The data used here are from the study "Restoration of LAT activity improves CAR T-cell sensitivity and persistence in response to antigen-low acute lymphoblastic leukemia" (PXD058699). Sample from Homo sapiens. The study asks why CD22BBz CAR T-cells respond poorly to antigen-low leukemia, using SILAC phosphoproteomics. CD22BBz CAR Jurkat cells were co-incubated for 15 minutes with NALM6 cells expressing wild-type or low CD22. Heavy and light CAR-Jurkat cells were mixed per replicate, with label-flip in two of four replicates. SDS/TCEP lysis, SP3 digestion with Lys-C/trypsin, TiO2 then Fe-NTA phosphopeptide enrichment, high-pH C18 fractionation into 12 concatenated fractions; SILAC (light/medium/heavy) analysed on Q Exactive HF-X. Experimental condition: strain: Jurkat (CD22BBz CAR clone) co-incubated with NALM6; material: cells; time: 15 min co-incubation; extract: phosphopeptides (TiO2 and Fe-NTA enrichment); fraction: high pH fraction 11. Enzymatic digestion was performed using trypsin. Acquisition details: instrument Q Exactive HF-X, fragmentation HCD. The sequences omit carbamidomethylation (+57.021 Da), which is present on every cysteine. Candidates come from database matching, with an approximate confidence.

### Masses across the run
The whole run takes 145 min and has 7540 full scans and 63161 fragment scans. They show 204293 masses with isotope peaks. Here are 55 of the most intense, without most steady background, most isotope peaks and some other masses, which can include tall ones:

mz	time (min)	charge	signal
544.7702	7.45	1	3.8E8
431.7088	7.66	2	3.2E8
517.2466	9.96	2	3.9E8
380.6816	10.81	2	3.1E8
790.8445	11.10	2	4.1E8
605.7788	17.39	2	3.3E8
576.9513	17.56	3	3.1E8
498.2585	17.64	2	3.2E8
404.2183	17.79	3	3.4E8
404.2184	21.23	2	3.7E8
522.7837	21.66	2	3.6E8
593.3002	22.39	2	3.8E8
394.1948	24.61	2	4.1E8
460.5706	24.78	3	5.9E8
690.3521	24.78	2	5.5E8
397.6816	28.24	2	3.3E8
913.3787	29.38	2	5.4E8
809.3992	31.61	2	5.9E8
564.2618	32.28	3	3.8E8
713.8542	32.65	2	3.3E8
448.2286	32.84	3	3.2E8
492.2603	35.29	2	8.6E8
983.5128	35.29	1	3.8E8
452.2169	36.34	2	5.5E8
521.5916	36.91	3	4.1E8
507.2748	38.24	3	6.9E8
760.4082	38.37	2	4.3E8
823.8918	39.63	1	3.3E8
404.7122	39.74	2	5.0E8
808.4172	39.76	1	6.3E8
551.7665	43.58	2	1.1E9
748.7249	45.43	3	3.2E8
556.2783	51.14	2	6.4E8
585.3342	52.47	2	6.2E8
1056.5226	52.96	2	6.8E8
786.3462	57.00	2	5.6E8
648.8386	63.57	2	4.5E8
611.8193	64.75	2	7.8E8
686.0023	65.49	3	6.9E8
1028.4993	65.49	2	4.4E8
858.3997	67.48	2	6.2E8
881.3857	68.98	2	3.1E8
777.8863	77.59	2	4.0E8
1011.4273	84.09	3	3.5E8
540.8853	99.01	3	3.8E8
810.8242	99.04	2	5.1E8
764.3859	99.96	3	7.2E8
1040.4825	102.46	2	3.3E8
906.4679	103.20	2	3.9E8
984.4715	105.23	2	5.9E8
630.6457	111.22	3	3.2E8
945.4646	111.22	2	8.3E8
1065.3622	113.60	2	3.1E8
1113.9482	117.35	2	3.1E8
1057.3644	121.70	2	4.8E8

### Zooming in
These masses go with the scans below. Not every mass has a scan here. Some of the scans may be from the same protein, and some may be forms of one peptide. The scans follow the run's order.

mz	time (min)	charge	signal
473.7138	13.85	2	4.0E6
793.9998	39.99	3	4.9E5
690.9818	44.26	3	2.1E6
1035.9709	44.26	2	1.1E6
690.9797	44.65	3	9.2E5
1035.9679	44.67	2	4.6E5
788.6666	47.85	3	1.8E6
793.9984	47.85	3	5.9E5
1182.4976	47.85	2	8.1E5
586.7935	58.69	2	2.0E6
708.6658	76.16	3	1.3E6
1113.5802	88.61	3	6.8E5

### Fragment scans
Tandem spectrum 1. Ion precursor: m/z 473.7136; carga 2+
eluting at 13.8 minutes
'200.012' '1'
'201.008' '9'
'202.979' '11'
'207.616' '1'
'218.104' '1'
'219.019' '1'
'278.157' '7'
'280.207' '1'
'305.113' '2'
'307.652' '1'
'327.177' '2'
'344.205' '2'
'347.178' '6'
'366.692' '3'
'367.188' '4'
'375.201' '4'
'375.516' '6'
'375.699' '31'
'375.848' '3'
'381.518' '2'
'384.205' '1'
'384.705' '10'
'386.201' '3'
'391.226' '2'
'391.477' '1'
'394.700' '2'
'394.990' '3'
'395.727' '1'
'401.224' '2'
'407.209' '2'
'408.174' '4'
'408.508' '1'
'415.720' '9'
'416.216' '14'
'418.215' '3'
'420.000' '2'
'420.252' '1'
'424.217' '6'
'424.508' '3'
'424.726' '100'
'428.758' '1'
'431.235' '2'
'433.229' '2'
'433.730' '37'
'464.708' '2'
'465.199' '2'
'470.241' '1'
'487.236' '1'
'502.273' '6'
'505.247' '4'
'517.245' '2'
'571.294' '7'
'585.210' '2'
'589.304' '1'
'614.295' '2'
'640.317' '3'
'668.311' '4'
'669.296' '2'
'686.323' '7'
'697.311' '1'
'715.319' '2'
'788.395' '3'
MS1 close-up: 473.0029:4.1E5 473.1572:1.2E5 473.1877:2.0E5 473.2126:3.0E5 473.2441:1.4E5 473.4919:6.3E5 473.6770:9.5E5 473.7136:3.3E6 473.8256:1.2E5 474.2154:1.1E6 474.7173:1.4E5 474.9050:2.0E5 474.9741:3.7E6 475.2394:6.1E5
Potential peptides:
- R[Label:13C(6)]DS[Phospho]ASYR[Label:13C(6)] [secure]
Source protein: Probable ATP-dependent RNA helicase DDX17 (DDX17, Q92841)
Assignments:
424.726,prec-H3PO4^2
278.157,b2
571.294,y5-H3PO4
686.323,y6-H3PO4
347.178,b3-H3PO4
502.273,y4
668.311,b6-H3PO4
505.247,b5-H3PO4
418.215,b4-H3PO4
464.708,prec-H2O^2
465.199,prec-NH3^2
344.205,y2
585.210,b5-H2O
431.235,y3
327.177,y2-NH3

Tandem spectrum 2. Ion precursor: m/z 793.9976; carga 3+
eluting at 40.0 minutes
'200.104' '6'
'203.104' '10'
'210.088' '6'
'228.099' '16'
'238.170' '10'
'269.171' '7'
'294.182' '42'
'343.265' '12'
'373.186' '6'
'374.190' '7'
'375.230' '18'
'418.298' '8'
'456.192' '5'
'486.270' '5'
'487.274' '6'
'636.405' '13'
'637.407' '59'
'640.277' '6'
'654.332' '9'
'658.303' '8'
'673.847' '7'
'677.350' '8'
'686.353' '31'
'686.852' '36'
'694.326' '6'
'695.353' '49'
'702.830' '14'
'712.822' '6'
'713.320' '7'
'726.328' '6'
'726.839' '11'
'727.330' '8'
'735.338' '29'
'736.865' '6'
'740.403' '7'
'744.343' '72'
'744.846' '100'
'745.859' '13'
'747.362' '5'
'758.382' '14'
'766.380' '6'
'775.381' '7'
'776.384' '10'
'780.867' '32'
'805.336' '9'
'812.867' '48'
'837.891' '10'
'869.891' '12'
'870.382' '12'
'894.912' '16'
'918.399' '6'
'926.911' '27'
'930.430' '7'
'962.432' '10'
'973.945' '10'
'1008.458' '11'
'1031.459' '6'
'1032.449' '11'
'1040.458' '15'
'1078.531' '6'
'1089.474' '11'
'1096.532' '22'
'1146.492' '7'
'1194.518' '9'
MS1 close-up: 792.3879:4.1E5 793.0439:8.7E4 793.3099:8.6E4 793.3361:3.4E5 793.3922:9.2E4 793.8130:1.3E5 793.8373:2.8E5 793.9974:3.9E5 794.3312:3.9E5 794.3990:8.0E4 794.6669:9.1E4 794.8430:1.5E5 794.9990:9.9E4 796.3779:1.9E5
Potential peptides:
- TTS[Phospho]SANNPNLM[Oxidation]YQDECDR[Label:13C(6)]R[Label:13C(6)] [uncertain]
- TTSS[Phospho]ANNPNLM[Oxidation]YQDECDR[Label:13C(6)]R[Label:13C(6)] [uncertain]
The doubt is over which residue is modified.
Source protein: Probable ATP-dependent RNA helicase DDX17 (DDX17, Q92841)
Assignments, taking the likeliest candidate:
812.867,y12^2
780.867,y12-CH4SO^2
926.911,y14^2
894.912,y14-CH4SO^2
1040.458,y17-H3PO4^2
343.265,y2
869.891,y13^2
837.891,y13-CH4SO^2
203.104,b2
962.432,y15^2
374.190,y5^2
930.430,y15-CH4SO^2
918.399,y14-NH3^2
747.362,y5

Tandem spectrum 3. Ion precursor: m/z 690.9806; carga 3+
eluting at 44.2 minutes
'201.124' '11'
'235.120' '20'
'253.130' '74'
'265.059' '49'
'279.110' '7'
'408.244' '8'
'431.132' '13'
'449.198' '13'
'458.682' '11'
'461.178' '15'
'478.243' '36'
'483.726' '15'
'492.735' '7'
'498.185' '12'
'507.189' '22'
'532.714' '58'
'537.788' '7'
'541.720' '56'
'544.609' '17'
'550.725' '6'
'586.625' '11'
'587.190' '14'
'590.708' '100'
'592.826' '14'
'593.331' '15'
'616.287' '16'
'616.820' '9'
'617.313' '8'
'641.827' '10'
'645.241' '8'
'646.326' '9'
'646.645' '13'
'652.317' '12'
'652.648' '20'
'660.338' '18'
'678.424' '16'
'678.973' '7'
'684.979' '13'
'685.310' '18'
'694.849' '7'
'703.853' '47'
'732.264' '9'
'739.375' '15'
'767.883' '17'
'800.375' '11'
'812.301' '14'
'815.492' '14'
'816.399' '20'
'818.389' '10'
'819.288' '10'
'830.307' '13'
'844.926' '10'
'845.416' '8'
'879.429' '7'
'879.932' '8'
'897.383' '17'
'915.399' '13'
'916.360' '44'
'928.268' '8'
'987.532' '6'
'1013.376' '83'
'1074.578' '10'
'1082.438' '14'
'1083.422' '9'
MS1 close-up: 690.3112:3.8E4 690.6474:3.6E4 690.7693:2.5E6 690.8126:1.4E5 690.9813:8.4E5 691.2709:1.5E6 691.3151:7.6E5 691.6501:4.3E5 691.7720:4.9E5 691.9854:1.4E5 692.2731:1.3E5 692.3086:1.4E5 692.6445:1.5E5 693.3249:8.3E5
Potential peptides:
- QSS[Phospho]GPGASSGTSGDHGELVVR[Label:13C(6)] [favoured]
- QS[Phospho]SGPGASSGTSGDHGELVVR[Label:13C(6)] [outside chance]
The doubt is over which residue is modified.
Source protein: a variant or close relative of Elongation factor 1-delta (EEF1D, P29692)
Assignments, taking the likeliest candidate:
703.853,y14^2
816.399,y17^2
660.338,y13^2
685.310,prec-NH3^3
767.883,y16^2
678.424,y6
739.375,y15^2
815.492,y7
684.979,prec-H2O^3
1074.578,y10
844.926,y18^2
616.820,y12^2
879.932,y19-H3PO4^2 M+1
408.244,y7^2
694.849,y14-H2O^2
879.429,y19-H3PO4^2
537.788,y10^2
987.532,y9

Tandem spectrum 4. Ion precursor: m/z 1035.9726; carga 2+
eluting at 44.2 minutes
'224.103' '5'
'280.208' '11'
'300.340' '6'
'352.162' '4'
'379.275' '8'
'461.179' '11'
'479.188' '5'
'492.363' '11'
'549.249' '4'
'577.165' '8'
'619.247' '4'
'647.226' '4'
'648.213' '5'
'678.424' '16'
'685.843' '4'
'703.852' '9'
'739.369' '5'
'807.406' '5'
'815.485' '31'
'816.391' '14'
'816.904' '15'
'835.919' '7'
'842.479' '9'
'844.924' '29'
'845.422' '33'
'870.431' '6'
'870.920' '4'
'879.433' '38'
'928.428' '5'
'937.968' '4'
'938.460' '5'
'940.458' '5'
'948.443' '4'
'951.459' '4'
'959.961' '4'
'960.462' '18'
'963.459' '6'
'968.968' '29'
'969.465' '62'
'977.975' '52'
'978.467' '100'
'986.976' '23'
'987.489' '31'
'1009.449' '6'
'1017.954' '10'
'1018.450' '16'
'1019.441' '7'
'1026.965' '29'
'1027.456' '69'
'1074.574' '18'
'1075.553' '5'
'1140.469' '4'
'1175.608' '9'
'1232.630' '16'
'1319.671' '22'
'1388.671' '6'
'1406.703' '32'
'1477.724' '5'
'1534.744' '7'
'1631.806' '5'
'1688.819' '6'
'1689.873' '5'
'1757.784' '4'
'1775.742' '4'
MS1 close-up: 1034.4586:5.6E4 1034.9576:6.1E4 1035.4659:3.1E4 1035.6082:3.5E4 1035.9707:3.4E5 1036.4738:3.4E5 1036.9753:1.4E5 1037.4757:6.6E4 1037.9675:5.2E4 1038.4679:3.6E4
Potential peptides:
- QSS[Phospho]GPGASSGTSGDHGELVVR[Label:13C(6)] [probable]
Source protein: a variant or close relative of Elongation factor 1-delta (EEF1D, P29692)
Assignments:
1027.456,prec-NH3^2
879.433,y19-H3PO4^2
845.422,y18^2 M+1
1406.703,y14
815.485,y7
844.924,y18^2
1026.965,prec-H2O^2
986.976,prec-H3PO4^2
1319.671,y13
1074.574,y10
678.424,y6
1232.630,y12
816.391,y17^2
492.363,y4
280.208,y2
703.852,y14^2
1175.608,y11
379.275,y3
577.165,b6-NH3
835.919,y18-H2O^2
1534.744,y16
1688.819,y18
1388.671,y14-H2O
1631.806,y17
807.406,y17-H2O^2
928.428,y19^2
1477.724,y15
739.369,y15^2
648.213,b7-NH3
647.226,b7-H2O

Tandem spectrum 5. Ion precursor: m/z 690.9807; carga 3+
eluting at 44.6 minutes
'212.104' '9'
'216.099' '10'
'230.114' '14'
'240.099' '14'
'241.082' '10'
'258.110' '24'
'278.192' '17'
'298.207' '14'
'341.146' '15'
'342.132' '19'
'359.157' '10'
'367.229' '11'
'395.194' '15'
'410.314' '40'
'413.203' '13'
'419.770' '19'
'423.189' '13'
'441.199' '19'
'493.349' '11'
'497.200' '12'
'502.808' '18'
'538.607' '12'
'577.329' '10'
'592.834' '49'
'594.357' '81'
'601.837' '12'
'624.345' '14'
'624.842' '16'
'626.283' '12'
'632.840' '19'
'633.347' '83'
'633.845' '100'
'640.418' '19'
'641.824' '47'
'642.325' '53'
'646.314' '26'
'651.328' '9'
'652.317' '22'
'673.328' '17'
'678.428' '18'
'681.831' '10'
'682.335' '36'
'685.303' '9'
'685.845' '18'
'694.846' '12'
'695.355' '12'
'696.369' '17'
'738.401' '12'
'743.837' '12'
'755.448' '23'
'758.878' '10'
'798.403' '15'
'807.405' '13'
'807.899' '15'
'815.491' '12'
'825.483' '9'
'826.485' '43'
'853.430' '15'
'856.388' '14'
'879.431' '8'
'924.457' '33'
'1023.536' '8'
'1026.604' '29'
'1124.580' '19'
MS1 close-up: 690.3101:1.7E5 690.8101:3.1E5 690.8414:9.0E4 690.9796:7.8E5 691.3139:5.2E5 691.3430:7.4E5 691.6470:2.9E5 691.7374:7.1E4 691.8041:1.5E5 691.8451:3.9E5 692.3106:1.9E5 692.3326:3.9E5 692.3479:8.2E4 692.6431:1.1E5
Potential peptides:
- QSSGPGASSGTS[Phospho]GDHGELVVR[Label:13C(6)] [outside chance]
- QSSGPGASS[Phospho]GTSGDHGELVVR[Label:13C(6)] [outside chance]
- QSSGPGASSGT[Phospho]SGDHGELVVR[Label:13C(6)] [outside chance]
- QSSGPGAS[Phospho]SGTSGDHGELVVR[Label:13C(6)] [outside chance]
The doubt is over which residue is modified.
Source protein: a variant or close relative of Elongation factor 1-delta (EEF1D, P29692)
Assignments, taking the likeliest candidate:
678.428,y6
856.388,y17^2
807.405,y17-H3PO4^2
497.200,b6-NH3
815.491,y7
743.837,y14^2
694.846,y14-H3PO4^2
758.878,y16-H3PO4^2
216.099,b2
651.328,y13-H3PO4^2
685.303,prec-NH3^3
879.431,y19-H3PO4^2

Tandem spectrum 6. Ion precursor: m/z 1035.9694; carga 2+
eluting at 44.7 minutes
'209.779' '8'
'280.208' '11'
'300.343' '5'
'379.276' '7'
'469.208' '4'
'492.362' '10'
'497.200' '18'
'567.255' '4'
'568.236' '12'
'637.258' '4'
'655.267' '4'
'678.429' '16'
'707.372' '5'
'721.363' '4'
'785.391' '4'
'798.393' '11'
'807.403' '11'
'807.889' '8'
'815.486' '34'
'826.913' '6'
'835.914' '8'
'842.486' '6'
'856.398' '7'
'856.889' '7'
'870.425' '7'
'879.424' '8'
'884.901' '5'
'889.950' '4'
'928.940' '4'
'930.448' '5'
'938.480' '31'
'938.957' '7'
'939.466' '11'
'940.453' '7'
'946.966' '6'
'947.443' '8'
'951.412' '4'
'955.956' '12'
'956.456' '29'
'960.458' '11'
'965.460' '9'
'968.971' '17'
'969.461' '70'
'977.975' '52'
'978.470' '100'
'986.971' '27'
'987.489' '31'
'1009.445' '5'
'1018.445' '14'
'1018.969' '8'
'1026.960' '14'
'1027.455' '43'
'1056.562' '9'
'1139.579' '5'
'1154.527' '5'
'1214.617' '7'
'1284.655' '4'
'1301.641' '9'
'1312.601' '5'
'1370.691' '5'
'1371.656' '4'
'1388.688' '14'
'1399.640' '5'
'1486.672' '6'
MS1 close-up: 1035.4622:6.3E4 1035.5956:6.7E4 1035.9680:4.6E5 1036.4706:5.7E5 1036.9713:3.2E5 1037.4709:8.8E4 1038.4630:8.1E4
The same precursor as scan 4. A modification may sit on another residue here, which would move the fragments between the two sites. Shared peaks include scan 4's y2, y3, y4, y6 and y7.
Potential peptides:
- QSSGPGASSGTS[Phospho]GDHGELVVR[Label:13C(6)] [probable]
Source protein: a variant or close relative of Elongation factor 1-delta (EEF1D, P29692)
Assignments:
1027.455,prec-NH3^2
815.486,y7
986.971,prec-H3PO4^2
497.200,b6-NH3
678.429,y6
1026.960,prec-H2O^2
1388.688,y14-H3PO4
568.236,b7-NH3
280.208,y2
807.403,y17-H3PO4^2
492.362,y4
1301.641,y13-H3PO4
1056.562,y10-H3PO4
879.424,y19-H3PO4^2
835.914,y18-H3PO4^2
1214.617,y12-H3PO4
379.276,y3
856.398,y17^2
1486.672,y14
1399.640,y13
884.901,y18^2
1312.601,y12
1154.527,y10
567.255,b7-H2O
655.267,b8-NH3

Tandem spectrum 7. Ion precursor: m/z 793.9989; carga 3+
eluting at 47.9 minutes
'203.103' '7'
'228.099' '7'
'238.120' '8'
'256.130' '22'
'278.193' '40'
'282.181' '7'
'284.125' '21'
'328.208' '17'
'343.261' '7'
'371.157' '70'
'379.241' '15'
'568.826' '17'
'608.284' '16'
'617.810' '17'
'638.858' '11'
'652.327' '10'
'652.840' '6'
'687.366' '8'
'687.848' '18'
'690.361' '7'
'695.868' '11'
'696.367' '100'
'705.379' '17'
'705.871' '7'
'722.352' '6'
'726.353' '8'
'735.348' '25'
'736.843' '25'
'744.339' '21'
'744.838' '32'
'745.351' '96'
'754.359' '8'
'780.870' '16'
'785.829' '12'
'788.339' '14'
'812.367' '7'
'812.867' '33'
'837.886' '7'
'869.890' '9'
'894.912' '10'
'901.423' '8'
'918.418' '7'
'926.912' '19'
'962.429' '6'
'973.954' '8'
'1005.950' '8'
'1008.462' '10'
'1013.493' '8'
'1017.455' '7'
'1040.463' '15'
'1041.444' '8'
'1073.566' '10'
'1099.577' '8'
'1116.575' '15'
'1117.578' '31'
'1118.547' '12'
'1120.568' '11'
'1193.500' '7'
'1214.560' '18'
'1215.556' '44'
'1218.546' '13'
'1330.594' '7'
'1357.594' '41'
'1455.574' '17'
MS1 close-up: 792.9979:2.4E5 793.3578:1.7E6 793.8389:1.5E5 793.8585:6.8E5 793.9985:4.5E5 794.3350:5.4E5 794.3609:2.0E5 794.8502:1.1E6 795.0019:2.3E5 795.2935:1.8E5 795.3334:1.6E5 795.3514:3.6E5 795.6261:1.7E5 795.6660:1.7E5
Potential peptides:
- TTS[Phospho]SANNPNLM[Oxidation]YQDECDR[Label:13C(6)]R[Label:13C(6)] [favoured]
- TTSS[Phospho]ANNPNLM[Oxidation]YQDECDR[Label:13C(6)]R[Label:13C(6)] [outside chance]
The doubt is over which residue is modified.
Source protein: Probable ATP-dependent RNA helicase DDX17 (DDX17, Q92841)
Assignments, taking the likeliest candidate:
812.867,y12^2
926.912,y14^2
780.870,y12-CH4SO^2
1040.463,y17-H3PO4^2
894.912,y14-CH4SO^2
869.890,y13^2
1005.950,y16^2
203.103,b2
343.261,y2
837.886,y13-CH4SO^2
962.429,y15^2

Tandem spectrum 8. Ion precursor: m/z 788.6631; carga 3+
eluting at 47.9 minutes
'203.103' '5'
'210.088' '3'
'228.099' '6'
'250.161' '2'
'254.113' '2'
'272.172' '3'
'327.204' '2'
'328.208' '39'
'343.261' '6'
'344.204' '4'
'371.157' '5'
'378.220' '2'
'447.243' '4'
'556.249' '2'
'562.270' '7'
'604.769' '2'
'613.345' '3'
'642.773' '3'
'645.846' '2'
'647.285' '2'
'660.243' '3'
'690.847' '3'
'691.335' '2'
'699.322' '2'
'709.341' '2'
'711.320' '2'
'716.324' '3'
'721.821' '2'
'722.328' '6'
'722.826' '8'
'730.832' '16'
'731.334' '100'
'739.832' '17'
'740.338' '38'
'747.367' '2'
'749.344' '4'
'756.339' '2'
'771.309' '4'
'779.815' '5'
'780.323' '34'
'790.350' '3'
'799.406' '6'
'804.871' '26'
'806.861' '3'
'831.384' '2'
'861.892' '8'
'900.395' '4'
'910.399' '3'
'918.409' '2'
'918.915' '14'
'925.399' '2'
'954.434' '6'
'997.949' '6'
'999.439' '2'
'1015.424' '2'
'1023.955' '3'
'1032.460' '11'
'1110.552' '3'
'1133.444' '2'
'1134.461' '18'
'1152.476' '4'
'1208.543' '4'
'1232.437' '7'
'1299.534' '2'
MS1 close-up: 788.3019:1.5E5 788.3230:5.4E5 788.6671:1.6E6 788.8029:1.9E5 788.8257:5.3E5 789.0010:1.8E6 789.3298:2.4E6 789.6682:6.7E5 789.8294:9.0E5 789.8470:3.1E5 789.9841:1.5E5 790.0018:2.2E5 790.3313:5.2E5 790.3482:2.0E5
Potential peptides:
- TTS[Phospho]SANNPNLMYQDECDR[Label:13C(6)]R[Label:13C(6)] [probable]
Source protein: Probable ATP-dependent RNA helicase DDX17 (DDX17, Q92841)
Assignments:
804.871,y12^2
918.915,y14^2
1032.460,y17-H3PO4^2
861.892,y13^2
997.949,y16^2
954.434,y15^2
343.261,y2
203.103,b2
910.399,y14-NH3^2
699.322,y10^2
747.367,y5
756.339,y11^2

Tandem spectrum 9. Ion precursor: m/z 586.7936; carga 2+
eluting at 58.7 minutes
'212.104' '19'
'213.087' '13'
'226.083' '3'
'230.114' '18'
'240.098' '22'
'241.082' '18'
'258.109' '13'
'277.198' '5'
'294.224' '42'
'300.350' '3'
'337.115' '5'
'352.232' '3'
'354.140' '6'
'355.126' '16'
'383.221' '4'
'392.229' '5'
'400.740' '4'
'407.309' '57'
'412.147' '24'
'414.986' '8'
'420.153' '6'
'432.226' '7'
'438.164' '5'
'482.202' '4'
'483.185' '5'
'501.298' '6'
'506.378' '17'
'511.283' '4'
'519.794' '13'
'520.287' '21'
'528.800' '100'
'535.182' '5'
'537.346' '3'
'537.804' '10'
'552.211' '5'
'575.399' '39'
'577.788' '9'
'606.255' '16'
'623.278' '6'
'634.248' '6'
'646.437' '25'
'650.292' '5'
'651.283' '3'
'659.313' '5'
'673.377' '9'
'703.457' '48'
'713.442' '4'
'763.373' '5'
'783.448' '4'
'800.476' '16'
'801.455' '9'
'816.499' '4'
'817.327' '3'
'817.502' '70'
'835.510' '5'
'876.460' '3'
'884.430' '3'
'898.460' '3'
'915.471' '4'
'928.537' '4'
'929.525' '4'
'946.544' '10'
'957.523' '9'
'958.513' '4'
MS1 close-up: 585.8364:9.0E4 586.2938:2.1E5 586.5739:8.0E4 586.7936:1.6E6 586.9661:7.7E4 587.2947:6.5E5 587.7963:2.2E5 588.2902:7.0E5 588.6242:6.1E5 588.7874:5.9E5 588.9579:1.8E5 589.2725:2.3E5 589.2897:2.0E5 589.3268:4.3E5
Potential peptides:
- QENGAS[Phospho]VILR[Label:13C(6)] [secure]
Source protein: Elongation factor 1-delta (EEF1D, P29692)
Assignments:
817.502,y8-H3PO4
407.309,y3
703.457,y7-H3PO4
294.224,y2
575.399,y5-H3PO4
646.437,y6-H3PO4
412.147,b4-NH3
240.098,b2-H2O
230.114,a2
241.082,b2-NH3
506.378,y4
355.126,b3-NH3
258.109,b2
537.804,prec-H3PO4^2
946.544,y9-H3PO4
673.377,y5
577.788,prec-H2O^2
354.140,b3-H2O
277.198,y2-NH3
483.185,b5-NH3
482.202,b5-H2O
915.471,y8
352.232,y7-H3PO4^2
898.460,y8-NH3

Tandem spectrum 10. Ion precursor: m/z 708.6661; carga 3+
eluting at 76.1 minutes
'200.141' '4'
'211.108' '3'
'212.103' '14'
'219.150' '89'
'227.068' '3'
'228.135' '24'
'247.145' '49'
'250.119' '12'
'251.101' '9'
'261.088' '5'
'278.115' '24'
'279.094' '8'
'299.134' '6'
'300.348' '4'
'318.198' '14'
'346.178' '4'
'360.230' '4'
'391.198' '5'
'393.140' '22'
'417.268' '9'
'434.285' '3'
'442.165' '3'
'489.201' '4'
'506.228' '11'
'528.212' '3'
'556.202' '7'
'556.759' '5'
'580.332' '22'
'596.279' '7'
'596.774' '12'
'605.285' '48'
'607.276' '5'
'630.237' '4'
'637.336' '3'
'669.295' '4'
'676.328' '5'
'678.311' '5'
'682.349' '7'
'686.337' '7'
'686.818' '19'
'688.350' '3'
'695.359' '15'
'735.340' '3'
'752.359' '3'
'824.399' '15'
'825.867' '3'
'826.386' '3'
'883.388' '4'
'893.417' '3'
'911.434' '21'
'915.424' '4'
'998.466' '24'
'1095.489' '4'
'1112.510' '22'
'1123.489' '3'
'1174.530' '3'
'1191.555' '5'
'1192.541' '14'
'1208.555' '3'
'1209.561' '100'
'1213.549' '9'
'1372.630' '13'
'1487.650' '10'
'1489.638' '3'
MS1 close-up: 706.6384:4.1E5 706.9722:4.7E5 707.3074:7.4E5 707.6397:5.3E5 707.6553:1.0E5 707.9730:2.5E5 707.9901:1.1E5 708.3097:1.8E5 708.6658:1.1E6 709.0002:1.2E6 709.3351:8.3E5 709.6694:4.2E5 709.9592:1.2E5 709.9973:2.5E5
Potential peptides:
- FVINYDYPNSSEDYVHR[Label:13C(6)] [secure]
Source protein: Probable ATP-dependent RNA helicase DDX17 (DDX17, Q92841)
Assignments:
1209.561,y10
219.150,a2
247.145,b2
605.285,y10^2
278.115,internal NY
998.466,y8
228.135,internal IN
393.140,internal NYD
580.332,y4
1112.510,y9
911.434,y7
686.818,y11^2
695.359,y5
824.399,y6
318.198,y2
1192.541,y10-NH3
212.103,internal PN
1372.630,y11
250.119,internal NY-CO
596.774,y10-NH3^2
506.228,internal INYD
1487.650,y12
417.268,y3
1213.549,b10
596.279,y10-H2O^2
556.202,internal NYDY
299.134,internal PNS
1191.555,y10-H2O
556.759,y9^2
391.198,internal INY
1095.489,y9-NH3
915.424,b7
200.141,internal IN-CO
630.237,internal PNSSED
360.230,b3
825.867,y13^2
637.336,b5
442.165,internal YDY
735.340,b6-NH3
752.359,b6
893.417,y7-H2O

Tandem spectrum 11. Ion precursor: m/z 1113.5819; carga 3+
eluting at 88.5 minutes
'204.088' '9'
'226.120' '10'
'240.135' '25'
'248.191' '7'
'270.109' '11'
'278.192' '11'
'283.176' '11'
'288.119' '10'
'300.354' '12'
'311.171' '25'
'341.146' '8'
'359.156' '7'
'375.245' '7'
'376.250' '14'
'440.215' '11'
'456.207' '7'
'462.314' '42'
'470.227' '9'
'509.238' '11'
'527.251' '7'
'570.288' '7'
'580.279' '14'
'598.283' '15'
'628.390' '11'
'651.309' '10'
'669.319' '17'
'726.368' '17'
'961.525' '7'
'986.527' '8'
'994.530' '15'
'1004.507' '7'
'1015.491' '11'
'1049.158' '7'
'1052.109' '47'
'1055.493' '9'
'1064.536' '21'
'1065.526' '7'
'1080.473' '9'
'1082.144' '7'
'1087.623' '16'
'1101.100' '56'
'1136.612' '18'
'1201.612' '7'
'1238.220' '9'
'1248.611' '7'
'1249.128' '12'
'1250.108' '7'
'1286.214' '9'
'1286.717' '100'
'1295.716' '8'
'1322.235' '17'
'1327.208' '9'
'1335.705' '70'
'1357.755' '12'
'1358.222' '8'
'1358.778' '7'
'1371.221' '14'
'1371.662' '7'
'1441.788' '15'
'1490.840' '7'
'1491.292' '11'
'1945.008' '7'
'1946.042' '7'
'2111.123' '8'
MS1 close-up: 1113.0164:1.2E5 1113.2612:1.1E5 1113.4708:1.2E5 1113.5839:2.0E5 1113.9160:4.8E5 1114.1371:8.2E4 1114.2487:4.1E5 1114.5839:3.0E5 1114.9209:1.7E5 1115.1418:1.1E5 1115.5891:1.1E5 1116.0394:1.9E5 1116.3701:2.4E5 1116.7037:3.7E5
Potential peptides:
- ESAAPAAAPTAEAPPPSVVTR[Label:13C(6)]PEPQALPS[Phospho]PAIR[Label:13C(6)] [probable]
Source protein: Probable ATP-dependent RNA helicase DDX17 (DDX17, Q92841)
Assignments:
1286.717,y25-H3PO4^2
1335.705,y25^2
1101.100,y20^2
1052.109,y20-H3PO4^2
462.314,y4
311.171,internal AAPA
240.135,internal AAP
1136.612,y21^2
669.319,b8
726.368,y6
1322.235,y26-H3PO4^2
1087.623,y21-H3PO4^2
598.283,b7
1441.788,y29-H3PO4^2
580.279,b7-H2O
1371.221,y26^2
1357.755,y27-H3PO4^2
270.109,b3-H2O
509.238,b6-H2O
628.390,y6-H3PO4
651.309,b8-H2O
288.119,b3
226.120,internal PQ
1327.208,y25-NH3^2
470.227,internal PTAEA
341.146,b4-H2O
527.251,b6
456.207,b5
359.156,b4
570.288,a7

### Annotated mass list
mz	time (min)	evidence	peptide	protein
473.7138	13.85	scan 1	R[Label:13C(6)]DS[Phospho]ASYR[Label:13C(6)]	DDX17
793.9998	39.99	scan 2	TTS[Phospho]SANNPNLM[Oxidation]YQDECDR[Label:13C(6)]R[Label:13C(6)] (site uncertain)	DDX17
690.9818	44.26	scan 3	QSS[Phospho]GPGASSGTSGDHGELVVR[Label:13C(6)] (site uncertain)	a variant or close relative of EEF1D
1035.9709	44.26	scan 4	QSS[Phospho]GPGASSGTSGDHGELVVR[Label:13C(6)]	a variant or close relative of EEF1D
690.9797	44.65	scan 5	QSSGPGASSGTS[Phospho]GDHGELVVR[Label:13C(6)] (site uncertain)	a variant or close relative of EEF1D
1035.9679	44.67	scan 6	QSSGPGASSGTS[Phospho]GDHGELVVR[Label:13C(6)]	a variant or close relative of EEF1D
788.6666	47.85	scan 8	TTS[Phospho]SANNPNLMYQDECDR[Label:13C(6)]R[Label:13C(6)]	DDX17
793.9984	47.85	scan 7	TTS[Phospho]SANNPNLM[Oxidation]YQDECDR[Label:13C(6)]R[Label:13C(6)] (site uncertain)	DDX17
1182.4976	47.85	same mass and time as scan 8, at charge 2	TTS[Phospho]SANNPNLMYQDECDR[Label:13C(6)]R[Label:13C(6)]	DDX17
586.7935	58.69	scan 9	QENGAS[Phospho]VILR[Label:13C(6)]	EEF1D
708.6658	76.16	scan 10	FVINYDYPNSSEDYVHR[Label:13C(6)]	DDX17
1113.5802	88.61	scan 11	ESAAPAAAPTAEAPPPSVVTR[Label:13C(6)]PEPQALPS[Phospho]PAIR[Label:13C(6)]	DDX17

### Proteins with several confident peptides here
- Scans 1, 2, 7, 8, 10 and 11: 4 peptides of Probable ATP-dependent RNA helicase DDX17 (DDX17, Q92841). These scans cover residues 36-68, 489-505, 569-587 and 597-603 of its 729 residues.
- Scans 3, 4, 5, 6 and 9: 2 peptides of Elongation factor 1-delta (EEF1D, P29692) or of its close relatives.